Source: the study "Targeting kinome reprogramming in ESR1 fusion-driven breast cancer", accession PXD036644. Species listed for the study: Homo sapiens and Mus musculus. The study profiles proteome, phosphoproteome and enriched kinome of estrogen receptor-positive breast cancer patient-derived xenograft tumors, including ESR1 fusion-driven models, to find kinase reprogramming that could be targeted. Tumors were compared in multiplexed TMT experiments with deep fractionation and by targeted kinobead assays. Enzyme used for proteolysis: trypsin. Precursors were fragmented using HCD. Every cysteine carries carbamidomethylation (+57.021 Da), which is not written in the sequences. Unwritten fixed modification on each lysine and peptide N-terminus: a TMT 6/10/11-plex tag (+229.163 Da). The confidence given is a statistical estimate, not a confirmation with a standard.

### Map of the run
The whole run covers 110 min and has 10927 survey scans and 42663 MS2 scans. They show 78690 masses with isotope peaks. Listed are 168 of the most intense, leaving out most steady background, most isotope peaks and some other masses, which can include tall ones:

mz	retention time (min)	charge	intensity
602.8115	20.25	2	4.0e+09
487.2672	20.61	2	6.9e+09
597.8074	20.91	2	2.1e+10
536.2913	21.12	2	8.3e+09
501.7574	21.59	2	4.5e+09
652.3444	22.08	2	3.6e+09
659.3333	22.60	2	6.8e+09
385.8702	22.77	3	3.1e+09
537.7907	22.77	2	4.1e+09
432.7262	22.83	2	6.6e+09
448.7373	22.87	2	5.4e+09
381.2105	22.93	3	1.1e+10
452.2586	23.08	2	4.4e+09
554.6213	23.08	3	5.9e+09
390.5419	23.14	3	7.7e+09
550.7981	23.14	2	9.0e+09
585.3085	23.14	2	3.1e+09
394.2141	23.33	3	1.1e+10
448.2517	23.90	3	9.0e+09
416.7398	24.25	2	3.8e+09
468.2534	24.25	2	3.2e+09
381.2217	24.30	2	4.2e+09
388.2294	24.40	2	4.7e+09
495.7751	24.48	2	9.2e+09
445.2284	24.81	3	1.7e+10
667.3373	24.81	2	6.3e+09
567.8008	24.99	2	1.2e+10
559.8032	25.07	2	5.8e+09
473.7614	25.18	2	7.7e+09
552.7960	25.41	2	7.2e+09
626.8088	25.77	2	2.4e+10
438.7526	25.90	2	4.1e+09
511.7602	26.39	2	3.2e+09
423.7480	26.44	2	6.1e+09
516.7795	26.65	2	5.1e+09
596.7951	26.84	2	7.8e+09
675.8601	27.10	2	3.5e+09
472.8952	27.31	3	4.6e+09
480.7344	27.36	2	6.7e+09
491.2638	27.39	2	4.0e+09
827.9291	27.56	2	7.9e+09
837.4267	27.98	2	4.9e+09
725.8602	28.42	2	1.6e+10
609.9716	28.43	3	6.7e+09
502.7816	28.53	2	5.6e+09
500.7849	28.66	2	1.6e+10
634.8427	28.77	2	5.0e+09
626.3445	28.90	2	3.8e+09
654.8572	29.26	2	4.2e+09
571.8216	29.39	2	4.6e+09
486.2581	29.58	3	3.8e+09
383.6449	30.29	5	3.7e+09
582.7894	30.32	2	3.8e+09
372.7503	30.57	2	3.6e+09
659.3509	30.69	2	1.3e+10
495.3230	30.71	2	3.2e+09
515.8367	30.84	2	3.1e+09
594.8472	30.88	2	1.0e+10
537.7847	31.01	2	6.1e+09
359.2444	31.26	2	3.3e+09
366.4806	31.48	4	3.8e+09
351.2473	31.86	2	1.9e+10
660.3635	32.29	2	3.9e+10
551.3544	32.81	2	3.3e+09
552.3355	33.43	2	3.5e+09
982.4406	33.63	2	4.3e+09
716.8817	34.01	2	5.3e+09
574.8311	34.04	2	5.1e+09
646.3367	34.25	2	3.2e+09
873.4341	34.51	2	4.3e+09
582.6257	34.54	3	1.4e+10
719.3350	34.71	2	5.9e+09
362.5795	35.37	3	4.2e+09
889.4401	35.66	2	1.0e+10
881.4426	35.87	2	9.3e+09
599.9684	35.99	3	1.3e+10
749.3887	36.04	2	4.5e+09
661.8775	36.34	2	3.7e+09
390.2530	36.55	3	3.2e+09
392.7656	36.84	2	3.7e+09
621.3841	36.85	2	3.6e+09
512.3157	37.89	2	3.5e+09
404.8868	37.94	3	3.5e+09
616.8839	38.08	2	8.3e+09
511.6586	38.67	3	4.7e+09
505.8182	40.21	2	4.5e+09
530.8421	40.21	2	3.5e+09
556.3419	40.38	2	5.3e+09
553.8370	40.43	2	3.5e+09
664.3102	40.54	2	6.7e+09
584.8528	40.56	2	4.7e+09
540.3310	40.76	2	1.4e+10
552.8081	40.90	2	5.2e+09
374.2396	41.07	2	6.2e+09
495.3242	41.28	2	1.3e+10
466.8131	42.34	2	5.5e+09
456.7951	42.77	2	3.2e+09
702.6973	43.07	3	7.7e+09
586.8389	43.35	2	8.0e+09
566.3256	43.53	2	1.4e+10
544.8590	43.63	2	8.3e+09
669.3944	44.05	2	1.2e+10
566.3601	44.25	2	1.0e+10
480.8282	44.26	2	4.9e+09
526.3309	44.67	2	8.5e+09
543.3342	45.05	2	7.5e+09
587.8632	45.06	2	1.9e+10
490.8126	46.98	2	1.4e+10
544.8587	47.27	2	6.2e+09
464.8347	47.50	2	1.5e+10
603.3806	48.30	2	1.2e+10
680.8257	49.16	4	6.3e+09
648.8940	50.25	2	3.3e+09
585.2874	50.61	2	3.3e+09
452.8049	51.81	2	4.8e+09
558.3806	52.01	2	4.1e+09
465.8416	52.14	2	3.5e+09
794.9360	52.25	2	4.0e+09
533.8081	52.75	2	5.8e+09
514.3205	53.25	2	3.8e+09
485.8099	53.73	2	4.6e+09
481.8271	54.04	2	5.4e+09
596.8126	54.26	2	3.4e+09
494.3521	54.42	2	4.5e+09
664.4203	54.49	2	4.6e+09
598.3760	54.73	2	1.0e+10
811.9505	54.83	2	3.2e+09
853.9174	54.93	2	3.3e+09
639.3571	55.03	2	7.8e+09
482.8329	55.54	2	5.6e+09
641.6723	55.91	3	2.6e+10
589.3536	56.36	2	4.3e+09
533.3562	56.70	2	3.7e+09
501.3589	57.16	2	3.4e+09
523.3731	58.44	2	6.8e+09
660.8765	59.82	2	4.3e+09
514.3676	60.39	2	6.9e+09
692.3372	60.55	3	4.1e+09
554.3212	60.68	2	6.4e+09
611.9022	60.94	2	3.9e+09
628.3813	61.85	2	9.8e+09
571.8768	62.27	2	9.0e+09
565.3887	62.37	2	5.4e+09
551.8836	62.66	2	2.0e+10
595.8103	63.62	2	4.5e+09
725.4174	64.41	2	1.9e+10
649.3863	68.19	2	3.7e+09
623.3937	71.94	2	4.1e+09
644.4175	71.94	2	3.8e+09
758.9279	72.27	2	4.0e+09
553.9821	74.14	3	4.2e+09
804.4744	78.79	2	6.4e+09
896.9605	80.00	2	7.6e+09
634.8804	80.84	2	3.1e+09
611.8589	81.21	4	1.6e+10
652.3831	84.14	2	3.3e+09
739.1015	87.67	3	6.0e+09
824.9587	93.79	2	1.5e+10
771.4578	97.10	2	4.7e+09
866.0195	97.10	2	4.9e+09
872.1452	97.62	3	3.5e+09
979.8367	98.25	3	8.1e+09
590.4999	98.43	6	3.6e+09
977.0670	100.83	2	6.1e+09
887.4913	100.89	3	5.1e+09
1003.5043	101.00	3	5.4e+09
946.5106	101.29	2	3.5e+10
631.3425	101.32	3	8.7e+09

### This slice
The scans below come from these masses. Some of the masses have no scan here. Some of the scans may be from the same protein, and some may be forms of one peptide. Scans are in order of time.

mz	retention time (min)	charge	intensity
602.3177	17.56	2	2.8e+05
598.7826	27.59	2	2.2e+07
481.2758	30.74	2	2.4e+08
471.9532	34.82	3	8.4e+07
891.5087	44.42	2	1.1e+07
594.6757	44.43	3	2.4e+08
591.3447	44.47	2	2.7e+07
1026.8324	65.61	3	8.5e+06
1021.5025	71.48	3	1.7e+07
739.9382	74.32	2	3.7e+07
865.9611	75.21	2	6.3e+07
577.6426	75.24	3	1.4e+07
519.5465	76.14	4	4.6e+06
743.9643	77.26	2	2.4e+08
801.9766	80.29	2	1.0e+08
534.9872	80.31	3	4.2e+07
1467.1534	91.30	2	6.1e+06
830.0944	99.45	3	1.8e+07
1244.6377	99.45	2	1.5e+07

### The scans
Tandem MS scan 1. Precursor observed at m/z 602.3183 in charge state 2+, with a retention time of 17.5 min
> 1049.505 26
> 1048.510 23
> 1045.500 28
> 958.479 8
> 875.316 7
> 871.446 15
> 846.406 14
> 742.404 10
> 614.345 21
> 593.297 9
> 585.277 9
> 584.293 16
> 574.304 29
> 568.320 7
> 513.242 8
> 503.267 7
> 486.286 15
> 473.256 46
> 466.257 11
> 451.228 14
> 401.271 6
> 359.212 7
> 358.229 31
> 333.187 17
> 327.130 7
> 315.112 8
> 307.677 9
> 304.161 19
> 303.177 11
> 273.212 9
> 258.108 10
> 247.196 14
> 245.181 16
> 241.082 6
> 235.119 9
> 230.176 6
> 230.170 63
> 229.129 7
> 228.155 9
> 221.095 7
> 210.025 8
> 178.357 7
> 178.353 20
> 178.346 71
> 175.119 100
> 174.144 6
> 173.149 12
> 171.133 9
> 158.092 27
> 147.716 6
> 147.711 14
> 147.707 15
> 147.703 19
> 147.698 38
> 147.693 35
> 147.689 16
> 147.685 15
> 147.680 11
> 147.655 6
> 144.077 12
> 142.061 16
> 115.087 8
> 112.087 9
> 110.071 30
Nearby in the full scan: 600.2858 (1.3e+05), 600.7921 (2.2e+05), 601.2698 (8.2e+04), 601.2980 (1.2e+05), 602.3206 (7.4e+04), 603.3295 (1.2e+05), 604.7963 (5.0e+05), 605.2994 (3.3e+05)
Possible sequences: {"QQQQESAR": "firm, 99%"}
Fragment assignments:
> 1049.505 26 <unknown>
> 1048.510 23 <unknown>
> 1045.500 28 <unknown>
> 958.479 8 <b6>
> 875.316 7 <unknown>
> 871.446 15 <b5>
> 846.406 14 <y7>
> 742.404 10 <b4>
> 614.345 21 <b3>
> 593.297 9 <unknown>
> 585.277 9 <unknown>
> 584.293 16 <unknown>
> 574.304 29 <unknown>
> 568.320 7 <unknown>
> 513.242 8 <unknown>
> 503.267 7 <unknown>
> 486.286 15 <b2>
> 473.256 46 <unknown>
> 466.257 11 <unknown>
> 451.228 14 <unknown>
> 401.271 6 <unknown>
> 359.212 7 <unknown>
> 358.229 31 <b1>
> 333.187 17 <y3>
> 327.130 7 <unknown>
> 315.112 8 <unknown>
> 307.677 9 <unknown>
> 304.161 19 <unknown>
> 303.177 11 <unknown>
> 273.212 9 <unknown>
> 258.108 10 <unknown>
> 247.196 14 <unknown>
> 245.181 16 <unknown>
> 241.082 6 <unknown>
> 235.119 9 <unknown>
> 230.176 6 <unknown>
> 230.170 63 <tag ion>
> 229.129 7 <y2-NH3>
> 228.155 9 <unknown>
> 221.095 7 <unknown>
> 210.025 8 <unknown>
> 178.357 7 <unknown>
> 178.353 20 <unknown>
> 178.346 71 <unknown>
> 175.119 100 <y1>
> 174.144 6 <unknown>
> 173.149 12 <unknown>
> 171.133 9 <unknown>
> 158.092 27 <y1-NH3>
> 147.716 6 <unknown>
> 147.711 14 <unknown>
> 147.707 15 <unknown>
> 147.703 19 <unknown>
> 147.698 38 <unknown>
> 147.693 35 <unknown>
> 147.689 16 <unknown>
> 147.685 15 <unknown>
> 147.680 11 <unknown>
> 147.655 6 <unknown>
> 144.077 12 <unknown>
> 142.061 16 <unknown>
> 115.087 8 <unknown>
> 112.087 9 <imm R-NH3>
> 110.071 30 <unknown>

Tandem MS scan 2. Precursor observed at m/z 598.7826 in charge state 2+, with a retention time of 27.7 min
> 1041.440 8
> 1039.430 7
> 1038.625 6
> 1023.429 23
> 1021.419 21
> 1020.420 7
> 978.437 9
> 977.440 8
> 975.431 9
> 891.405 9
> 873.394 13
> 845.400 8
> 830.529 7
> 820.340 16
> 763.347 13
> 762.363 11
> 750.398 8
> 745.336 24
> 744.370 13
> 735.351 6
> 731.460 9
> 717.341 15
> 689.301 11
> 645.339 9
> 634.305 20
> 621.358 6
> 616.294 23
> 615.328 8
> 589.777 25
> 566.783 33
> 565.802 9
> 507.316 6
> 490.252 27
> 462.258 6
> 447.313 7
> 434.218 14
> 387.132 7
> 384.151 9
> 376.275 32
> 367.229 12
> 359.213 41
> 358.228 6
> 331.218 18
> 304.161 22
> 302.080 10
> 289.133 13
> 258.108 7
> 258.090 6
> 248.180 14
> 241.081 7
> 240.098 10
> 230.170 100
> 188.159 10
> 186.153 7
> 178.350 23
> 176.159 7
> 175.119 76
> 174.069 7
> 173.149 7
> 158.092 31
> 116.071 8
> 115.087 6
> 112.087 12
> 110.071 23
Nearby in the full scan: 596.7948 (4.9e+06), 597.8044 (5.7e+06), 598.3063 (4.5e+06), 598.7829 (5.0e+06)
Possible sequences: {"EQM[Oxidation]EQMR": "good, 95%"}
Fragment assignments:
> 1041.440 8 <unknown>
> 1039.430 7 <unknown>
> 1038.625 6 <unknown>
> 1023.429 23 <unknown>
> 1021.419 21 <unknown>
> 1020.420 7 <unknown>
> 978.437 9 <unknown>
> 977.440 8 <unknown>
> 975.431 9 <unknown>
> 891.405 9 <b5>
> 873.394 13 <b5-H2O>
> 845.400 8 <unknown>
> 830.529 7 <unknown>
> 820.340 16 <y6-H2O>
> 763.347 13 <b4>
> 762.363 11 <unknown>
> 750.398 8 <unknown>
> 745.336 24 <b4-H2O>
> 744.370 13 <unknown>
> 735.351 6 <a4>
> 731.460 9 <unknown>
> 717.341 15 <unknown>
> 689.301 11 <unknown>
> 645.339 9 <unknown>
> 634.305 20 <b3>
> 621.358 6 <unknown>
> 616.294 23 <b3-H2O>
> 615.328 8 <unknown>
> 589.777 25 <prec-H2O^2>
> 566.783 33 <prec-CH4SO^2>
> 565.802 9 <unknown>
> 507.316 6 <unknown>
> 490.252 27 <unknown>
> 462.258 6 <unknown>
> 447.313 7 <unknown>
> 434.218 14 <y3>
> 387.132 7 <unknown>
> 384.151 9 <unknown>
> 376.275 32 <unknown>
> 367.229 12 <unknown>
> 359.213 41 <b1>
> 358.228 6 <unknown>
> 331.218 18 <a1>
> 304.161 22 <unknown>
> 302.080 10 <unknown>
> 289.133 13 <y2-NH3>
> 258.108 7 <unknown>
> 258.090 6 <unknown>
> 248.180 14 <unknown>
> 241.081 7 <unknown>
> 240.098 10 <unknown>
> 230.170 100 <tag ion>
> 188.159 10 <unknown>
> 186.153 7 <unknown>
> 178.350 23 <unknown>
> 176.159 7 <unknown>
> 175.119 76 <y1>
> 174.069 7 <unknown>
> 173.149 7 <unknown>
> 158.092 31 <y1-NH3>
> 116.071 8 <unknown>
> 115.087 6 <unknown>
> 112.087 12 <imm R-NH3>
> 110.071 23 <unknown>

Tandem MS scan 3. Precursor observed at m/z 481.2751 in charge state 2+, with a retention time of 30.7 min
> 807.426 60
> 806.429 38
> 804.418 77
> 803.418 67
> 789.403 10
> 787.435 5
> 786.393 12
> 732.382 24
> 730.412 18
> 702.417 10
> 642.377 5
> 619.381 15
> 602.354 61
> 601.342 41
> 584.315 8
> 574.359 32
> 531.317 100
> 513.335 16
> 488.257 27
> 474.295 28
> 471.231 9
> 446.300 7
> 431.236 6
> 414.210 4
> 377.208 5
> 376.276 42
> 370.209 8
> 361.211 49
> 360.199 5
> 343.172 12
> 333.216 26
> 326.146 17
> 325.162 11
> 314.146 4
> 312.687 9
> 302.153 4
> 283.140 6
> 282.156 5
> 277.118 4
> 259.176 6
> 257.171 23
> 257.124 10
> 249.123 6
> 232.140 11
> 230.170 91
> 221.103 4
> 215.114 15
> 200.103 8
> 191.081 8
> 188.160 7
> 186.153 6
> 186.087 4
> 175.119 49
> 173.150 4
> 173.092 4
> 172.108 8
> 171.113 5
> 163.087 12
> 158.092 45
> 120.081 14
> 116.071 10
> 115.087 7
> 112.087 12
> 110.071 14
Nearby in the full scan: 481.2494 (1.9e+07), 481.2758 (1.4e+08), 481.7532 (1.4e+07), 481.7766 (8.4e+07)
Possible sequences: {"MLGAQGR": "firm, 99%"}
Fragment assignments:
> 807.426 60 <unknown>
> 806.429 38 <unknown>
> 804.418 77 <unknown>
> 803.418 67 <unknown>
> 789.403 10 <unknown>
> 787.435 5 <b6>
> 786.393 12 <unknown>
> 732.382 24 <unknown>
> 730.412 18 <b5>
> 702.417 10 <a5>
> 642.377 5 <unknown>
> 619.381 15 <unknown>
> 602.354 61 <b4>
> 601.342 41 <y6>
> 584.315 8 <y6-NH3>
> 574.359 32 <a4>
> 531.317 100 <b3>
> 513.335 16 <unknown>
> 488.257 27 <y5>
> 474.295 28 <b2>
> 471.231 9 <y5-NH3>
> 446.300 7 <a2>
> 431.236 6 <y4>
> 414.210 4 <y4-NH3>
> 377.208 5 <unknown>
> 376.276 42 <unknown>
> 370.209 8 <internal LGAQ>
> 361.211 49 <b1>
> 360.199 5 <y3>
> 343.172 12 <y3-NH3>
> 333.216 26 <a1>
> 326.146 17 <unknown>
> 325.162 11 <unknown>
> 314.146 4 <internal GAQG>
> 312.687 9 <unknown>
> 302.153 4 <unknown>
> 283.140 6 <unknown>
> 282.156 5 <unknown>
> 277.118 4 <unknown>
> 259.176 6 <unknown>
> 257.171 23 <unknown>
> 257.124 10 <internal GAQ>
> 249.123 6 <unknown>
> 232.140 11 <y2>
> 230.170 91 <tag ion>
> 221.103 4 <unknown>
> 215.114 15 <y2-NH3>
> 200.103 8 <internal AQ>
> 191.081 8 <unknown>
> 188.160 7 <unknown>
> 186.153 6 <unknown>
> 186.087 4 <internal QG>
> 175.119 49 <y1>
> 173.150 4 <unknown>
> 173.092 4 <unknown>
> 172.108 8 <internal AQ-CO>
> 171.113 5 <internal LG>
> 163.087 12 <unknown>
> 158.092 45 <y1-NH3>
> 120.081 14 <unknown>
> 116.071 10 <unknown>
> 115.087 7 <unknown>
> 112.087 12 <imm R-NH3>
> 110.071 14 <unknown>

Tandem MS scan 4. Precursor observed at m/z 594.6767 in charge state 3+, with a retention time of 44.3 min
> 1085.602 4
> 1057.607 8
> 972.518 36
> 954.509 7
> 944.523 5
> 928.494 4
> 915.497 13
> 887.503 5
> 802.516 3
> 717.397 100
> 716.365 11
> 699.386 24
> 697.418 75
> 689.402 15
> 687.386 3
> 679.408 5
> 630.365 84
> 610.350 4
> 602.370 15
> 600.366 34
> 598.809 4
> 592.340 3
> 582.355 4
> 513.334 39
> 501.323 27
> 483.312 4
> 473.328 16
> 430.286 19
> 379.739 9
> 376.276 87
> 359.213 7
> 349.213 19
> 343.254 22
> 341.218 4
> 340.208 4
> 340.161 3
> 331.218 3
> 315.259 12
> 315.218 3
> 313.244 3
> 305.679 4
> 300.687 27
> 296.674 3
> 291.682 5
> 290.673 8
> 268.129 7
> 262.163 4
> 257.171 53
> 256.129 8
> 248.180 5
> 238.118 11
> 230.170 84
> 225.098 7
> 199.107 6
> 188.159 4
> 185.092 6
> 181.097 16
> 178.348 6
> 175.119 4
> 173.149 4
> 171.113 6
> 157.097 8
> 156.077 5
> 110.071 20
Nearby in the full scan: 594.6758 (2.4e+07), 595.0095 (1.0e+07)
Possible sequences: {"ISAESPTGLPSHK": "firm, 99%"}
Fragment assignments:
> 1085.602 4 <b9>
> 1057.607 8 <a9>
> 972.518 36 <b8>
> 954.509 7 <b8-H2O>
> 944.523 5 <a8>
> 928.494 4 <unknown>
> 915.497 13 <b7>
> 887.503 5 <a7>
> 802.516 3 <unknown>
> 717.397 100 <b5>
> 716.365 11 <unknown>
> 699.386 24 <b5-H2O>
> 697.418 75 <y4>
> 689.402 15 <a5>
> 687.386 3 <unknown>
> 679.408 5 <y4-H2O>
> 630.365 84 <b4>
> 610.350 4 <unknown>
> 602.370 15 <a4>
> 600.366 34 <y3>
> 598.809 4 <unknown>
> 592.340 3 <unknown>
> 582.355 4 <y3-H2O>
> 513.334 39 <y2>
> 501.323 27 <b3>
> 483.312 4 <b3-H2O>
> 473.328 16 <a3>
> 430.286 19 <b2>
> 379.739 9 <unknown>
> 376.276 87 <y1>
> 359.213 7 <unknown>
> 349.213 19 <y4^2>
> 343.254 22 <b1>
> 341.218 4 <unknown>
> 340.208 4 <y4-H2O^2>
> 340.161 3 <unknown>
> 331.218 3 <unknown>
> 315.259 12 <a1>
> 315.218 3 <unknown>
> 313.244 3 <unknown>
> 305.679 4 <unknown>
> 300.687 27 <y3^2>
> 296.674 3 <unknown>
> 291.682 5 <y3-H2O^2>
> 290.673 8 <unknown>
> 268.129 7 <unknown>
> 262.163 4 <unknown>
> 257.171 53 <y2^2>
> 256.129 8 <internal PTG>
> 248.180 5 <unknown>
> 238.118 11 <internal PTG-H2O>
> 230.170 84 <tag ion>
> 225.098 7 <internal SH>
> 199.107 6 <internal PT>
> 188.159 4 <unknown>
> 185.092 6 <internal SP>
> 181.097 16 <internal PT-H2O>
> 178.348 6 <unknown>
> 175.119 4 <unknown>
> 173.149 4 <unknown>
> 171.113 6 <internal GL>
> 157.097 8 <internal SP-CO>
> 156.077 5 <unknown>
> 110.071 20 <imm H>

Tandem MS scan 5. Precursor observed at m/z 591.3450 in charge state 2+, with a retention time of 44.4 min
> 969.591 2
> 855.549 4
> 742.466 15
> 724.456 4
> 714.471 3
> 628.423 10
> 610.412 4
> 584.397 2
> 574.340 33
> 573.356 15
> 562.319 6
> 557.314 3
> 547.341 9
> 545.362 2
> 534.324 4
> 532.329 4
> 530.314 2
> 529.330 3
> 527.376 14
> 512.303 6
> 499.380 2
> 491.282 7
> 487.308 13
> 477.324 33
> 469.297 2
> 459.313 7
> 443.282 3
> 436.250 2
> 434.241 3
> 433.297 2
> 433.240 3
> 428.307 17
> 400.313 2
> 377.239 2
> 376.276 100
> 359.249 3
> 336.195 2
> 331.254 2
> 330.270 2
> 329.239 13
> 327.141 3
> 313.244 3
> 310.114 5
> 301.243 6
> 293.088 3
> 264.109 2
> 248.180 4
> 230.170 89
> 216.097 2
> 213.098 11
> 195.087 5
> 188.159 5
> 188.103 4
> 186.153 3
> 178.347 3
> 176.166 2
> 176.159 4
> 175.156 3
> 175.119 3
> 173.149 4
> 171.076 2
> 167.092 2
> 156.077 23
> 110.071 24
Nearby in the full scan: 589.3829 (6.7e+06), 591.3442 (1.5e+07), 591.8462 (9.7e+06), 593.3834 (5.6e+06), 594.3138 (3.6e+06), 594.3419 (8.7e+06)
Possible sequences: {"VVVTNLNGH": "firm, 99%"}
Fragment assignments:
> 969.591 2 <b7>
> 855.549 4 <b6>
> 742.466 15 <b5>
> 724.456 4 <b5-H2O>
> 714.471 3 <a5>
> 628.423 10 <b4>
> 610.412 4 <b4-H2O>
> 584.397 2 <unknown>
> 574.340 33 <unknown>
> 573.356 15 <unknown>
> 562.319 6 <unknown>
> 557.314 3 <unknown>
> 547.341 9 <unknown>
> 545.362 2 <unknown>
> 534.324 4 <unknown>
> 532.329 4 <unknown>
> 530.314 2 <unknown>
> 529.330 3 <unknown>
> 527.376 14 <b3>
> 512.303 6 <unknown>
> 499.380 2 <a3>
> 491.282 7 <unknown>
> 487.308 13 <unknown>
> 477.324 33 <unknown>
> 469.297 2 <unknown>
> 459.313 7 <unknown>
> 443.282 3 <unknown>
> 436.250 2 <unknown>
> 434.241 3 <unknown>
> 433.297 2 <unknown>
> 433.240 3 <unknown>
> 428.307 17 <b2>
> 400.313 2 <a2>
> 377.239 2 <unknown>
> 376.276 100 <unknown>
> 359.249 3 <unknown>
> 336.195 2 <unknown>
> 331.254 2 <unknown>
> 330.270 2 <unknown>
> 329.239 13 <b1>
> 327.141 3 <y3>
> 313.244 3 <unknown>
> 310.114 5 <y3-NH3>
> 301.243 6 <a1>
> 293.088 3 <unknown>
> 264.109 2 <unknown>
> 248.180 4 <unknown>
> 230.170 89 <tag ion>
> 216.097 2 <unknown>
> 213.098 11 <y2>
> 195.087 5 <y2-H2O>
> 188.159 5 <unknown>
> 188.103 4 <unknown>
> 186.153 3 <unknown>
> 178.347 3 <unknown>
> 176.166 2 <unknown>
> 176.159 4 <unknown>
> 175.156 3 <unknown>
> 175.119 3 <unknown>
> 173.149 4 <unknown>
> 171.076 2 <unknown>
> 167.092 2 <unknown>
> 156.077 23 <y1>
> 110.071 24 <imm H>

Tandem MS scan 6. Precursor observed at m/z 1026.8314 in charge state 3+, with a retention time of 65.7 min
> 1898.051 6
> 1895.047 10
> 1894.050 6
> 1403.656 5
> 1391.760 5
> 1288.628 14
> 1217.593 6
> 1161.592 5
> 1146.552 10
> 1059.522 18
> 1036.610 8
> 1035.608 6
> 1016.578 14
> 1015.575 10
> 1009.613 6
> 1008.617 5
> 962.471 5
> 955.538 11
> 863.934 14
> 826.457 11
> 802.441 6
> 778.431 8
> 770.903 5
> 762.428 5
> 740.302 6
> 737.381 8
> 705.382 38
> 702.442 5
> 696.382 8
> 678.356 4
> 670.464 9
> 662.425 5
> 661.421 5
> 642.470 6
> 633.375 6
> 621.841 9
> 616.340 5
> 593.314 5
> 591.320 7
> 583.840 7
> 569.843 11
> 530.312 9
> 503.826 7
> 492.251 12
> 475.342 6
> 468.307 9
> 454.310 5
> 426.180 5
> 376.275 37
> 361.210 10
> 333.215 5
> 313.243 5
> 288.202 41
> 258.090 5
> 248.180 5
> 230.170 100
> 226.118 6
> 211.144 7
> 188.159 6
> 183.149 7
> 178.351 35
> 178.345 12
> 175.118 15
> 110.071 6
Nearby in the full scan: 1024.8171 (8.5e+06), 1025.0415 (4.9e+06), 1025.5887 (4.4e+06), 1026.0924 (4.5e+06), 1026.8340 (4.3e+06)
Possible sequences: {"M[Oxidation]KPPAACAGDMADAASPCSVVNDLR": "fair, 65%", "MKPPAACAGDM[Oxidation]ADAASPCSVVNDLR": "speculative, 25%"}
Localization is not certain.
Fragment assignments, assuming the first:
> 1898.051 6 <unknown>
> 1895.047 10 <unknown>
> 1894.050 6 <unknown>
> 1403.656 5 <y13>
> 1391.760 5 <unknown>
> 1288.628 14 <y12>
> 1217.593 6 <y11>
> 1161.592 5 <unknown>
> 1146.552 10 <y10>
> 1059.522 18 <y9>
> 1036.610 8 <unknown>
> 1035.608 6 <unknown>
> 1016.578 14 <unknown>
> 1015.575 10 <unknown>
> 1009.613 6 <unknown>
> 1008.617 5 <unknown>
> 962.471 5 <y8>
> 955.538 11 <unknown>
> 863.934 14 <unknown>
> 826.457 11 <unknown>
> 802.441 6 <y7>
> 778.431 8 <unknown>
> 770.903 5 <unknown>
> 762.428 5 <unknown>
> 740.302 6 <unknown>
> 737.381 8 <b10^2>
> 705.382 38 <unknown>
> 702.442 5 <unknown>
> 696.382 8 <unknown>
> 678.356 4 <unknown>
> 670.464 9 <b2-CH4SO>
> 662.425 5 <unknown>
> 661.421 5 <unknown>
> 642.470 6 <unknown>
> 633.375 6 <unknown>
> 621.841 9 <unknown>
> 616.340 5 <y5>
> 593.314 5 <unknown>
> 591.320 7 <unknown>
> 583.840 7 <unknown>
> 569.843 11 <unknown>
> 530.312 9 <unknown>
> 503.826 7 <unknown>
> 492.251 12 <unknown>
> 475.342 6 <unknown>
> 468.307 9 <unknown>
> 454.310 5 <unknown>
> 426.180 5 <unknown>
> 376.275 37 <unknown>
> 361.210 10 <unknown>
> 333.215 5 <unknown>
> 313.243 5 <unknown>
> 288.202 41 <y2>
> 258.090 5 <unknown>
> 248.180 5 <unknown>
> 230.170 100 <tag ion>
> 226.118 6 <unknown>
> 211.144 7 <unknown>
> 188.159 6 <unknown>
> 183.149 7 <unknown>
> 178.351 35 <unknown>
> 178.345 12 <unknown>
> 175.118 15 <y1>
> 110.071 6 <unknown>

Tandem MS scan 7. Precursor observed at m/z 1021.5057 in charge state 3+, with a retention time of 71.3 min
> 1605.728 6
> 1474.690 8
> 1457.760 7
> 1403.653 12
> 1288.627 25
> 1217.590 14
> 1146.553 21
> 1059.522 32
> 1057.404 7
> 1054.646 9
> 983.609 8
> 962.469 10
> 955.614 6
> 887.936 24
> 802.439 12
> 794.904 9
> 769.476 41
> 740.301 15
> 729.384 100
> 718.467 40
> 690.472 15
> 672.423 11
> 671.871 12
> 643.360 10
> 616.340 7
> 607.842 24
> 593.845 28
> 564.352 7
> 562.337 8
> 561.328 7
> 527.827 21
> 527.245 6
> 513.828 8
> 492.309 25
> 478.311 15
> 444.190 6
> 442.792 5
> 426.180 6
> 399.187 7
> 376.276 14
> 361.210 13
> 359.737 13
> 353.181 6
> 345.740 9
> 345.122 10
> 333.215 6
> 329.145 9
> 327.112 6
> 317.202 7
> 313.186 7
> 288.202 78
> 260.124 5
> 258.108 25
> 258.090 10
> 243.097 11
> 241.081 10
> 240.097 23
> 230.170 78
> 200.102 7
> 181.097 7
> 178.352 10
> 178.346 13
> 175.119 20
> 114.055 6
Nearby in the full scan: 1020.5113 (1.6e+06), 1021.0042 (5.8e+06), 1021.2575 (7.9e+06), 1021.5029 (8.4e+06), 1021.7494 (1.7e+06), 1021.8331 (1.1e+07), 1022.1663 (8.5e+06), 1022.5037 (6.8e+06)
Possible sequences: {"MKPPAACAGDMADAASPCSVVNDLR": "firm, 99%"}
Fragment assignments:
> 1605.728 6 <y15>
> 1474.690 8 <y14>
> 1457.760 7 <b10>
> 1403.653 12 <y13>
> 1288.627 25 <y12>
> 1217.590 14 <y11>
> 1146.553 21 <y10>
> 1059.522 32 <y9>
> 1057.404 7 <unknown>
> 1054.646 9 <b6>
> 983.609 8 <b5>
> 962.469 10 <y8>
> 955.614 6 <a5>
> 887.936 24 <b13^2>
> 802.439 12 <y7>
> 794.904 9 <b11^2>
> 769.476 41 <unknown>
> 740.301 15 <unknown>
> 729.384 100 <b10^2>
> 718.467 40 <b2>
> 690.472 15 <a2>
> 672.423 11 <unknown>
> 671.871 12 <b9^2>
> 643.360 10 <b8^2>
> 616.340 7 <y5>
> 607.842 24 <b7^2>
> 593.845 28 <unknown>
> 564.352 7 <unknown>
> 562.337 8 <unknown>
> 561.328 7 <unknown>
> 527.827 21 <b6^2>
> 527.245 6 <unknown>
> 513.828 8 <unknown>
> 492.309 25 <b5^2>
> 478.311 15 <unknown>
> 444.190 6 <internal PCSV>
> 442.792 5 <unknown>
> 426.180 6 <unknown>
> 399.187 7 <unknown>
> 376.276 14 <unknown>
> 361.210 13 <b1>
> 359.737 13 <b2^2>
> 353.181 6 <unknown>
> 345.740 9 <unknown>
> 345.122 10 <internal SPC>
> 333.215 6 <a1>
> 329.145 9 <internal VND>
> 327.112 6 <internal SPC-H2O>
> 317.202 7 <unknown>
> 313.186 7 <internal VVN>
> 288.202 78 <y2>
> 260.124 5 <unknown>
> 258.108 25 <internal ADA>
> 258.090 10 <internal PC>
> 243.097 11 <unknown>
> 241.081 10 <unknown>
> 240.097 23 <unknown>
> 230.170 78 <tag ion>
> 200.102 7 <unknown>
> 181.097 7 <unknown>
> 178.352 10 <unknown>
> 178.346 13 <unknown>
> 175.119 20 <y1>
> 114.055 6 <unknown>

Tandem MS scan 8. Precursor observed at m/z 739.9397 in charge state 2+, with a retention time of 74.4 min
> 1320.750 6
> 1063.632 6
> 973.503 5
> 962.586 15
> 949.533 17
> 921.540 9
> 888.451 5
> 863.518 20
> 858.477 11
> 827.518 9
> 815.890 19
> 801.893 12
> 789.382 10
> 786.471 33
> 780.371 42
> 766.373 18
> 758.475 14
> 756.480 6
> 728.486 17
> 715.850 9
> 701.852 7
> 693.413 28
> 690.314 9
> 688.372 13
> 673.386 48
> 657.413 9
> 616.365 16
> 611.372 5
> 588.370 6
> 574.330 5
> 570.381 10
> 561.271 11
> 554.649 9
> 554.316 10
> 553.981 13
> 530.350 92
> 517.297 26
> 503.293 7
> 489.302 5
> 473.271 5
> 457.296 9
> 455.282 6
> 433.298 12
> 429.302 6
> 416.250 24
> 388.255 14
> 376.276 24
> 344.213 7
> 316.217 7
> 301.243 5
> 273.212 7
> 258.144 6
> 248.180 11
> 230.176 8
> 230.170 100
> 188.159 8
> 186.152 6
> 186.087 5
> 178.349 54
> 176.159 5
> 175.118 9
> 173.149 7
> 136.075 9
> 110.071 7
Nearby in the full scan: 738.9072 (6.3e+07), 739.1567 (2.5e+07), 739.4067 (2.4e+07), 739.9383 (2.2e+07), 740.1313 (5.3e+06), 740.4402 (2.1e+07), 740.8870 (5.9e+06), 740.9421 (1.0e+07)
Possible sequences: {"WTVGLYPGK": "firm, 99%"}
Fragment assignments:
> 1320.750 6 <unknown>
> 1063.632 6 <y8>
> 973.503 5 <unknown>
> 962.586 15 <y7>
> 949.533 17 <b6>
> 921.540 9 <a6>
> 888.451 5 <unknown>
> 863.518 20 <y6>
> 858.477 11 <unknown>
> 827.518 9 <unknown>
> 815.890 19 <unknown>
> 801.893 12 <unknown>
> 789.382 10 <unknown>
> 786.471 33 <b5>
> 780.371 42 <unknown>
> 766.373 18 <unknown>
> 758.475 14 <a5>
> 756.480 6 <unknown>
> 728.486 17 <unknown>
> 715.850 9 <unknown>
> 701.852 7 <unknown>
> 693.413 28 <y4>
> 690.314 9 <unknown>
> 688.372 13 <unknown>
> 673.386 48 <b4>
> 657.413 9 <unknown>
> 616.365 16 <b3>
> 611.372 5 <unknown>
> 588.370 6 <a3>
> 574.330 5 <unknown>
> 570.381 10 <unknown>
> 561.271 11 <unknown>
> 554.649 9 <unknown>
> 554.316 10 <unknown>
> 553.981 13 <unknown>
> 530.350 92 <y3>
> 517.297 26 <b2>
> 503.293 7 <unknown>
> 489.302 5 <a2>
> 473.271 5 <unknown>
> 457.296 9 <unknown>
> 455.282 6 <unknown>
> 433.298 12 <y2>
> 429.302 6 <unknown>
> 416.250 24 <b1>
> 388.255 14 <a1>
> 376.276 24 <y1>
> 344.213 7 <unknown>
> 316.217 7 <unknown>
> 301.243 5 <unknown>
> 273.212 7 <unknown>
> 258.144 6 <internal TVG>
> 248.180 11 <unknown>
> 230.176 8 <unknown>
> 230.170 100 <tag ion>
> 188.159 8 <unknown>
> 186.152 6 <unknown>
> 186.087 5 <unknown>
> 178.349 54 <unknown>
> 176.159 5 <unknown>
> 175.118 9 <unknown>
> 173.149 7 <unknown>
> 136.075 9 <imm Y>
> 110.071 7 <unknown>

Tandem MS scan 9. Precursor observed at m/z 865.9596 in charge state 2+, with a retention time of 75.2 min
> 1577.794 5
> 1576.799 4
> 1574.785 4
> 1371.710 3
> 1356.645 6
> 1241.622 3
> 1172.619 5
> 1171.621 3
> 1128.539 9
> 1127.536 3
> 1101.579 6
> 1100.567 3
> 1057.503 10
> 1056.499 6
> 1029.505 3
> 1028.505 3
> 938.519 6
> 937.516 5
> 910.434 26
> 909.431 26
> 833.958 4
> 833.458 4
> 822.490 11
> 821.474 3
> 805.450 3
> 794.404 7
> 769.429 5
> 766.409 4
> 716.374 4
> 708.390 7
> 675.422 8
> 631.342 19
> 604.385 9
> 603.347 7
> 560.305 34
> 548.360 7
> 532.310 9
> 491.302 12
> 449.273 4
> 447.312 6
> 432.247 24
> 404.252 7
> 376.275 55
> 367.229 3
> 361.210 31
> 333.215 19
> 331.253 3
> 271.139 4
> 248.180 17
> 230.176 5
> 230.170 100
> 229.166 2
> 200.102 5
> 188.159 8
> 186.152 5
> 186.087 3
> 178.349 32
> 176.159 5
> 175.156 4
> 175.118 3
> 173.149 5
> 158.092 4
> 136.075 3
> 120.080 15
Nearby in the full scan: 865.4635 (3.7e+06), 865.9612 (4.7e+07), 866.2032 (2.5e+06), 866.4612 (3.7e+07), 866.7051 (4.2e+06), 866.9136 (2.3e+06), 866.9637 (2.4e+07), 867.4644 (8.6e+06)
Possible sequences: {"MAQAYDFALDK": "firm, 99%"}
Fragment assignments:
> 1577.794 5 <unknown>
> 1576.799 4 <unknown>
> 1574.785 4 <unknown>
> 1371.710 3 <unknown>
> 1356.645 6 <unknown>
> 1241.622 3 <unknown>
> 1172.619 5 <y8 isotope>
> 1171.621 3 <y8>
> 1128.539 9 <unknown>
> 1127.536 3 <b8>
> 1101.579 6 <unknown>
> 1100.567 3 <unknown>
> 1057.503 10 <unknown>
> 1056.499 6 <b7>
> 1029.505 3 <a7 isotope>
> 1028.505 3 <a7>
> 938.519 6 <y6 isotope>
> 937.516 5 <y6>
> 910.434 26 <b6 isotope>
> 909.431 26 <b6>
> 833.958 4 <unknown>
> 833.458 4 <unknown>
> 822.490 11 <y5>
> 821.474 3 <unknown>
> 805.450 3 <unknown>
> 794.404 7 <b5>
> 769.429 5 <unknown>
> 766.409 4 <a5>
> 716.374 4 <unknown>
> 708.390 7 <unknown>
> 675.422 8 <y4>
> 631.342 19 <b4>
> 604.385 9 <y3>
> 603.347 7 <a4>
> 560.305 34 <b3>
> 548.360 7 <unknown>
> 532.310 9 <a3>
> 491.302 12 <y2>
> 449.273 4 <unknown>
> 447.312 6 <unknown>
> 432.247 24 <b2>
> 404.252 7 <a2>
> 376.275 55 <y1>
> 367.229 3 <unknown>
> 361.210 31 <b1>
> 333.215 19 <a1>
> 331.253 3 <unknown>
> 271.139 4 <internal AQA>
> 248.180 17 <unknown>
> 230.176 5 <unknown>
> 230.170 100 <tag ion>
> 229.166 2 <unknown>
> 200.102 5 <internal AQ>
> 188.159 8 <unknown>
> 186.152 5 <unknown>
> 186.087 3 <unknown>
> 178.349 32 <unknown>
> 176.159 5 <unknown>
> 175.156 4 <unknown>
> 175.118 3 <unknown>
> 173.149 5 <unknown>
> 158.092 4 <unknown>
> 136.075 3 <imm Y>
> 120.080 15 <imm F>

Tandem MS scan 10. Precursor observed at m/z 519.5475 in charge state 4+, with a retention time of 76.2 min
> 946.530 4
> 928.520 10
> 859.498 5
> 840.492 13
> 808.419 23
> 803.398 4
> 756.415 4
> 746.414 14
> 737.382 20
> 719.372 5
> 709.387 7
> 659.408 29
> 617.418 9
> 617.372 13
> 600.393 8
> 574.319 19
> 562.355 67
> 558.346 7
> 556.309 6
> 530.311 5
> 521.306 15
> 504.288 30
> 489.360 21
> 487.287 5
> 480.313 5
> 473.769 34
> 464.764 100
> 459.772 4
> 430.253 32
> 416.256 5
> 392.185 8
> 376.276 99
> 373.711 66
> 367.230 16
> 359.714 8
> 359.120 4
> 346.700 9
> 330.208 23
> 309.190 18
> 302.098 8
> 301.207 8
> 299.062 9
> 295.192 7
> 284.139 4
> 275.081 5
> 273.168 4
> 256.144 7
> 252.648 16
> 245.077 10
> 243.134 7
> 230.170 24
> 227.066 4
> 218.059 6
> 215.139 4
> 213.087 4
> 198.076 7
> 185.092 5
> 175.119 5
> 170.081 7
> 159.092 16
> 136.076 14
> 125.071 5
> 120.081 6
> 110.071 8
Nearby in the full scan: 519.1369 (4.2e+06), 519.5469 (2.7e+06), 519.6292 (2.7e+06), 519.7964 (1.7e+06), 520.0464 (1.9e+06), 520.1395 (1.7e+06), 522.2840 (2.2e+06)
Possible sequences: {"HHLELSLLEDPWK": "firm, 99%"}
Fragment assignments:
> 946.530 4 <b6>
> 928.520 10 <b6-H2O>
> 859.498 5 <b5>
> 840.492 13 <unknown>
> 808.419 23 <unknown>
> 803.398 4 <unknown>
> 756.415 4 <unknown>
> 746.414 14 <b4>
> 737.382 20 <unknown>
> 719.372 5 <unknown>
> 709.387 7 <unknown>
> 659.408 29 <y3>
> 617.418 9 <unknown>
> 617.372 13 <b3>
> 600.393 8 <unknown>
> 574.319 19 <unknown>
> 562.355 67 <y2>
> 558.346 7 <unknown>
> 556.309 6 <unknown>
> 530.311 5 <b7^2>
> 521.306 15 <b7-H2O^2>
> 504.288 30 <b2>
> 489.360 21 <unknown>
> 487.287 5 <unknown>
> 480.313 5 <unknown>
> 473.769 34 <b6^2>
> 464.764 100 <b6-H2O^2>
> 459.772 4 <unknown>
> 430.253 32 <b5^2>
> 416.256 5 <unknown>
> 392.185 8 <unknown>
> 376.276 99 <y1>
> 373.711 66 <b4^2>
> 367.230 16 <b1>
> 359.714 8 <unknown>
> 359.120 4 <unknown>
> 346.700 9 <unknown>
> 330.208 23 <y3^2>
> 309.190 18 <b3^2>
> 302.098 8 <unknown>
> 301.207 8 <unknown>
> 299.062 9 <unknown>
> 295.192 7 <unknown>
> 284.139 4 <internal PW>
> 275.081 5 <unknown>
> 273.168 4 <y2-NH3^2>
> 256.144 7 <internal PW-CO>
> 252.648 16 <b2^2>
> 245.077 10 <internal ED>
> 243.134 7 <internal LE>
> 230.170 24 <tag ion>
> 227.066 4 <internal ED-H2O>
> 218.059 6 <unknown>
> 215.139 4 <internal LE-CO>
> 213.087 4 <internal DP>
> 198.076 7 <unknown>
> 185.092 5 <internal DP-CO>
> 175.119 5 <unknown>
> 170.081 7 <unknown>
> 159.092 16 <imm W>
> 136.076 14 <unknown>
> 125.071 5 <unknown>
> 120.081 6 <unknown>
> 110.071 8 <imm H>

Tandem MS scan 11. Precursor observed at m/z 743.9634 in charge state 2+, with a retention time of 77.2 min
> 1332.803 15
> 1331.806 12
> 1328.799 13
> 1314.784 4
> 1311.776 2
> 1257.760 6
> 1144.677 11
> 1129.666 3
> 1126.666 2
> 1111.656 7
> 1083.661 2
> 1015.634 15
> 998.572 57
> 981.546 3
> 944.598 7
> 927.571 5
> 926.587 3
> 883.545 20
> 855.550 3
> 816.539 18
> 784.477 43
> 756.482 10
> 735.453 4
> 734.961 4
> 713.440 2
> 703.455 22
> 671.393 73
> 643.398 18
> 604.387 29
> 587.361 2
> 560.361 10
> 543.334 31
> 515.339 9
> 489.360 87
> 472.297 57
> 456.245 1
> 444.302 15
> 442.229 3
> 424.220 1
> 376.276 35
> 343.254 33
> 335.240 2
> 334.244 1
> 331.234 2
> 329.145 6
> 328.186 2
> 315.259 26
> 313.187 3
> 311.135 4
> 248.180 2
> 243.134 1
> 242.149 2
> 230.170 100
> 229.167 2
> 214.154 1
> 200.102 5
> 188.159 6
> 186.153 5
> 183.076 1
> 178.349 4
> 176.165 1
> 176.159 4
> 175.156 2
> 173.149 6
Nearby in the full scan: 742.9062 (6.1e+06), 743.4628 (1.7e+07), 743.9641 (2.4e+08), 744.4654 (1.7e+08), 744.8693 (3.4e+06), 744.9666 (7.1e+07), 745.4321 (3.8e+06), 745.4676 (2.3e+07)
Possible sequences: {"LEAQLVDLK": "firm, 99%"}
Fragment assignments:
> 1332.803 15 <unknown>
> 1331.806 12 <unknown>
> 1328.799 13 <unknown>
> 1314.784 4 <unknown>
> 1311.776 2 <unknown>
> 1257.760 6 <unknown>
> 1144.677 11 <y8>
> 1129.666 3 <unknown>
> 1126.666 2 <y8-H2O>
> 1111.656 7 <b8>
> 1083.661 2 <a8>
> 1015.634 15 <y7>
> 998.572 57 <b7>
> 981.546 3 <b7-NH3>
> 944.598 7 <y6>
> 927.571 5 <y6-NH3>
> 926.587 3 <y6-H2O>
> 883.545 20 <b6>
> 855.550 3 <a6>
> 816.539 18 <y5>
> 784.477 43 <b5>
> 756.482 10 <a5>
> 735.453 4 <prec-NH3^2>
> 734.961 4 <prec-H2O^2>
> 713.440 2 <unknown>
> 703.455 22 <y4>
> 671.393 73 <b4>
> 643.398 18 <a4>
> 604.387 29 <y3>
> 587.361 2 <y3-NH3>
> 560.361 10 <unknown>
> 543.334 31 <b3>
> 515.339 9 <a3>
> 489.360 87 <y2>
> 472.297 57 <b2>
> 456.245 1 <internal QLVD>
> 444.302 15 <a2>
> 442.229 3 <internal EAQL>
> 424.220 1 <unknown>
> 376.276 35 <y1>
> 343.254 33 <b1>
> 335.240 2 <unknown>
> 334.244 1 <unknown>
> 331.234 2 <unknown>
> 329.145 6 <internal EAQ>
> 328.186 2 <internal LVD>
> 315.259 26 <a1>
> 313.187 3 <internal AQL>
> 311.135 4 <internal EAQ-H2O>
> 248.180 2 <unknown>
> 243.134 1 <unknown>
> 242.149 2 <internal QL>
> 230.170 100 <tag ion>
> 229.167 2 <unknown>
> 214.154 1 <internal QL-CO>
> 200.102 5 <internal AQ>
> 188.159 6 <unknown>
> 186.153 5 <unknown>
> 183.076 1 <unknown>
> 178.349 4 <unknown>
> 176.165 1 <unknown>
> 176.159 4 <unknown>
> 175.156 2 <unknown>
> 173.149 6 <unknown>

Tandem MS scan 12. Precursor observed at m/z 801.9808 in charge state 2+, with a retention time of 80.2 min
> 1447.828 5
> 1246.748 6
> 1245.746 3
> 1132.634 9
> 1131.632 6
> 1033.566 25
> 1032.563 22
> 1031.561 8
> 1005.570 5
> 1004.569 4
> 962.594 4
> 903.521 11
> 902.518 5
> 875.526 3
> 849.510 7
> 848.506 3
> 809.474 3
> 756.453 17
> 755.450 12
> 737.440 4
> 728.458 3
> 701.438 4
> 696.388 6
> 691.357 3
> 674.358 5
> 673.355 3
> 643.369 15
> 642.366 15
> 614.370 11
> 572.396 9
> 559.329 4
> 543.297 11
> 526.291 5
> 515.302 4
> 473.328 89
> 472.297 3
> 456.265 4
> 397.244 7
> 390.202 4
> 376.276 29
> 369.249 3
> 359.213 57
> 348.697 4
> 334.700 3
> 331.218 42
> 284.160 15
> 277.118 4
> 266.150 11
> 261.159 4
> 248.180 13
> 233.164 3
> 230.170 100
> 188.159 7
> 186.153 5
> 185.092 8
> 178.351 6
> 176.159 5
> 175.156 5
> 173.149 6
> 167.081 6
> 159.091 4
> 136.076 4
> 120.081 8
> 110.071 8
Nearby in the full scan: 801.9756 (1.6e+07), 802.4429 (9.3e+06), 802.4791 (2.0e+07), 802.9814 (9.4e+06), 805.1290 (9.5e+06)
Possible sequences: {"EPSVLFEVPK": "firm, 99%"}
Fragment assignments:
> 1447.828 5 <unknown>
> 1246.748 6 <unknown>
> 1245.746 3 <unknown>
> 1132.634 9 <unknown>
> 1131.632 6 <unknown>
> 1033.566 25 <unknown>
> 1032.563 22 <unknown>
> 1031.561 8 <b7>
> 1005.570 5 <unknown>
> 1004.569 4 <unknown>
> 962.594 4 <unknown>
> 903.521 11 <unknown>
> 902.518 5 <b6>
> 875.526 3 <unknown>
> 849.510 7 <unknown>
> 848.506 3 <y5>
> 809.474 3 <unknown>
> 756.453 17 <unknown>
> 755.450 12 <b5>
> 737.440 4 <b5-H2O>
> 728.458 3 <unknown>
> 701.438 4 <y4>
> 696.388 6 <unknown>
> 691.357 3 <unknown>
> 674.358 5 <unknown>
> 673.355 3 <internal PSVLFE>
> 643.369 15 <unknown>
> 642.366 15 <b4>
> 614.370 11 <a4>
> 572.396 9 <y3>
> 559.329 4 <unknown>
> 543.297 11 <b3>
> 526.291 5 <unknown>
> 515.302 4 <a3>
> 473.328 89 <y2>
> 472.297 3 <y6-H2O^2>
> 456.265 4 <b2>
> 397.244 7 <internal PSVL>
> 390.202 4 <internal LFE>
> 376.276 29 <y1>
> 369.249 3 <unknown>
> 359.213 57 <b1>
> 348.697 4 <unknown>
> 334.700 3 <unknown>
> 331.218 42 <a1>
> 284.160 15 <internal PSV>
> 277.118 4 <internal FE>
> 266.150 11 <internal PSV-H2O>
> 261.159 4 <internal LF>
> 248.180 13 <unknown>
> 233.164 3 <internal LF-CO>
> 230.170 100 <tag ion>
> 188.159 7 <unknown>
> 186.153 5 <unknown>
> 185.092 8 <internal PS>
> 178.351 6 <unknown>
> 176.159 5 <unknown>
> 175.156 5 <unknown>
> 173.149 6 <unknown>
> 167.081 6 <internal PS-H2O>
> 159.091 4 <unknown>
> 136.076 4 <unknown>
> 120.081 8 <imm F>
> 110.071 8 <unknown>

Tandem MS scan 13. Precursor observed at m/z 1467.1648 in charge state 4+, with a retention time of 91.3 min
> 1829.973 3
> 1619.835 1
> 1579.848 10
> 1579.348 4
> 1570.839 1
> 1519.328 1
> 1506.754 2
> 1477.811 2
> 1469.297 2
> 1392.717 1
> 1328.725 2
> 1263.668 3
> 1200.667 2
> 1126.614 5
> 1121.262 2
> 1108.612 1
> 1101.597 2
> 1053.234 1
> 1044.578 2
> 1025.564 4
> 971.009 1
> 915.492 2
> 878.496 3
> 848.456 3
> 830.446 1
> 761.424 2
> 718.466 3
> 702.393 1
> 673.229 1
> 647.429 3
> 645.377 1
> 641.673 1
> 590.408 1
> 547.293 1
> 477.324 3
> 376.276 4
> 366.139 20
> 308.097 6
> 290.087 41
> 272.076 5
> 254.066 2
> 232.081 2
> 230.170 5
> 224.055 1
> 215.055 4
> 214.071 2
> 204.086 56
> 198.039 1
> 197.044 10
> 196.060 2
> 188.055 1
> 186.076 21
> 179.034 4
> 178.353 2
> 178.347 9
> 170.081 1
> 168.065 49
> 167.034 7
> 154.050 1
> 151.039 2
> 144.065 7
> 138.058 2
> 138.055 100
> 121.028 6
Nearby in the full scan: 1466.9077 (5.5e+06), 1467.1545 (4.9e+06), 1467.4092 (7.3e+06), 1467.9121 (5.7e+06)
Possible sequences: {"N[Glycan:HexNAc5Hex6NeuGc3]LTSPVGVQPILNEHTFCAGLTK via the M+2 peak": "good, 90%"}
Fragment assignments:
> 1829.973 3 <y14>
> 1619.835 1 <y12>
> 1579.848 10 <Y1^2 isotope>
> 1579.348 4 <Y1^2>
> 1570.839 1 <unknown>
> 1519.328 1 <unknown>
> 1506.754 2 <y11>
> 1477.811 2 <Y0^2>
> 1469.297 2 <unknown>
> 1392.717 1 <y10>
> 1328.725 2 <unknown>
> 1263.668 3 <y9>
> 1200.667 2 <unknown>
> 1126.614 5 <y8>
> 1121.262 2 <unknown>
> 1108.612 1 <b9-NH3>
> 1101.597 2 <unknown>
> 1053.234 1 <Y1^3>
> 1044.578 2 <unknown>
> 1025.564 4 <y7>
> 971.009 1 <y15-NH3^2>
> 915.492 2 <y14^2>
> 878.496 3 <y6>
> 848.456 3 <unknown>
> 830.446 1 <unknown>
> 761.424 2 <unknown>
> 718.466 3 <y5>
> 702.393 1 <unknown>
> 673.229 1 <unknown>
> 647.429 3 <y4>
> 645.377 1 <b4>
> 641.673 1 <unknown>
> 590.408 1 <y3>
> 547.293 1 <unknown>
> 477.324 3 <y2>
> 376.276 4 <y1>
> 366.139 20 <ox HexHexNAc>
> 308.097 6 <ox NeuGc>
> 290.087 41 <ox NeuGc-H2O>
> 272.076 5 <unknown>
> 254.066 2 <unknown>
> 232.081 2 <unknown>
> 230.170 5 <tag ion>
> 224.055 1 <unknown>
> 215.055 4 <unknown>
> 214.071 2 <unknown>
> 204.086 56 <ox HexNAc>
> 198.039 1 <unknown>
> 197.044 10 <unknown>
> 196.060 2 <unknown>
> 188.055 1 <unknown>
> 186.076 21 <ox HexNAc-H2O>
> 179.034 4 <unknown>
> 178.353 2 <unknown>
> 178.347 9 <unknown>
> 170.081 1 <unknown>
> 168.065 49 <ox HexNAc-2H2O>
> 167.034 7 <unknown>
> 154.050 1 <unknown>
> 151.039 2 <unknown>
> 144.065 7 <ox HexNAc fragment>
> 138.058 2 <unknown>
> 138.055 100 <ox HexNAc fragment>
> 121.028 6 <unknown>

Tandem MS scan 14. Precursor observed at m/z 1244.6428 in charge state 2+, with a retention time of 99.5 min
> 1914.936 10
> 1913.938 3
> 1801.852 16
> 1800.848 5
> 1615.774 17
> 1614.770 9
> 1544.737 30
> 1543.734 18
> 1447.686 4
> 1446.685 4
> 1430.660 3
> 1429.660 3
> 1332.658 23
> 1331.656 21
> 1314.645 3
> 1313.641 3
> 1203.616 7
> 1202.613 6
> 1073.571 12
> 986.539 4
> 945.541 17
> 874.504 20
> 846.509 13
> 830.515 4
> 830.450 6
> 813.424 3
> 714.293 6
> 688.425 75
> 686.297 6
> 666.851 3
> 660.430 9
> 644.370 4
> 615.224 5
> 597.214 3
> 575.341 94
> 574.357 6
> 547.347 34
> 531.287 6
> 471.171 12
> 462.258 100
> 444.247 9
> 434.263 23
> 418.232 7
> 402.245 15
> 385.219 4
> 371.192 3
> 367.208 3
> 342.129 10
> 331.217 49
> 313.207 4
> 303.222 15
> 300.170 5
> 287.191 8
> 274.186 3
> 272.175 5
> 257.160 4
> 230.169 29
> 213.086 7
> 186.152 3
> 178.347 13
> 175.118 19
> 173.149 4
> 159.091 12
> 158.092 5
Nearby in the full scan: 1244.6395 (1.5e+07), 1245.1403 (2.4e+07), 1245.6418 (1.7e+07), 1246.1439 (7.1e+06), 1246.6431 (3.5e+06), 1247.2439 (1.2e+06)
Possible sequences: {"TMILWAPDEESGVWLEQVR": "firm, 99%"}
Fragment assignments:
> 1914.936 10 <unknown>
> 1913.938 3 <y16>
> 1801.852 16 <unknown>
> 1800.848 5 <y15>
> 1615.774 17 <y14 isotope>
> 1614.770 9 <y14>
> 1544.737 30 <y13 isotope>
> 1543.734 18 <y13>
> 1447.686 4 <y12 isotope>
> 1446.685 4 <y12>
> 1430.660 3 <y12-NH3 isotope>
> 1429.660 3 <y12-NH3>
> 1332.658 23 <y11 isotope>
> 1331.656 21 <y11>
> 1314.645 3 <y11-H2O isotope>
> 1313.641 3 <y11-H2O>
> 1203.616 7 <y10 isotope>
> 1202.613 6 <y10>
> 1073.571 12 <y9>
> 986.539 4 <y8>
> 945.541 17 <b6>
> 874.504 20 <b5>
> 846.509 13 <a5>
> 830.515 4 <unknown>
> 830.450 6 <y6>
> 813.424 3 <y6-NH3>
> 714.293 6 <unknown>
> 688.425 75 <b4>
> 686.297 6 <unknown>
> 666.851 3 <unknown>
> 660.430 9 <a4>
> 644.370 4 <y5>
> 615.224 5 <internal PDEESG>
> 597.214 3 <unknown>
> 575.341 94 <b3>
> 574.357 6 <unknown>
> 547.347 34 <a3>
> 531.287 6 <y4>
> 471.171 12 <internal PDEE>
> 462.258 100 <b2>
> 444.247 9 <b2-H2O>
> 434.263 23 <a2>
> 418.232 7 <unknown>
> 402.245 15 <y3>
> 385.219 4 <y3-NH3>
> 371.192 3 <internal LEQ>
> 367.208 3 <unknown>
> 342.129 10 <internal PDE>
> 331.217 49 <b1>
> 313.207 4 <unknown>
> 303.222 15 <a1>
> 300.170 5 <internal LW>
> 287.191 8 <unknown>
> 274.186 3 <y2>
> 272.175 5 <internal LW-CO>
> 257.160 4 <y2-NH3>
> 230.169 29 <tag ion>
> 213.086 7 <internal PD>
> 186.152 3 <unknown>
> 178.347 13 <unknown>
> 175.118 19 <y1>
> 173.149 4 <unknown>
> 159.091 12 <imm W>
> 158.092 5 <y1-NH3>

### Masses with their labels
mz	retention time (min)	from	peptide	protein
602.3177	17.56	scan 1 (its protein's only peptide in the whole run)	QQQQESAR	WTAP (rests on one peptide)
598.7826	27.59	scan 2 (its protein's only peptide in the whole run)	EQM[Oxidation]EQMR	Cgnl1 (rests on one peptide)
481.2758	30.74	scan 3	MLGAQGR	NUBP2
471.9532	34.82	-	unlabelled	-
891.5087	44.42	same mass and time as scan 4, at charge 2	ISAESPTGLPSHK	SYTL4
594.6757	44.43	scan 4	ISAESPTGLPSHK	SYTL4
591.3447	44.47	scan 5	VVVTNLNGH	ELP2
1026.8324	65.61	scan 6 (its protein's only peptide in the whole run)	M[Oxidation]KPPAACAGDMADAASPCSVVNDLR (site uncertain)	THOP1 (rests on one peptide)
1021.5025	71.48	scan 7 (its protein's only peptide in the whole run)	MKPPAACAGDMADAASPCSVVNDLR	THOP1 (rests on one peptide)
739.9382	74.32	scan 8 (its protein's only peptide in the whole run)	WTVGLYPGK	POMGNT2 (rests on one peptide)
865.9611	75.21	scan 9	MAQAYDFALDK	CSTF3
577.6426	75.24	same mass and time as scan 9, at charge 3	MAQAYDFALDK	CSTF3
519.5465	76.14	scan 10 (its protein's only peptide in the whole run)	HHLELSLLEDPWK	ERAL1 (rests on one peptide)
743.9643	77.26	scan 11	LEAQLVDLK	GOPC
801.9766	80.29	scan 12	EPSVLFEVPK	SYTL4
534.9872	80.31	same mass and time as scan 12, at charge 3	EPSVLFEVPK	SYTL4
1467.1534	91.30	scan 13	N[Glycan:HexNAc5Hex6NeuGc3]LTSPVGVQPILNEHTFCAGLTK via the M+2 peak	Hp
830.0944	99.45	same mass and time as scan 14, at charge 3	TMILWAPDEESGVWLEQVR	ELP2
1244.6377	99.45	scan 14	TMILWAPDEESGVWLEQVR	ELP2

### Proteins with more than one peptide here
- Scans 4 and 12: 2 peptides of Synaptotagmin-like protein 4 (SYTL4, Q96C24). These scans cover residues 178-187 and 484-496 of its 671 residues.
- Scans 5 and 14: 2 peptides of Elongator complex protein 2 (ELP2, Q6IA86). These scans cover residues 49-57 and 315-333 of its 826 residues.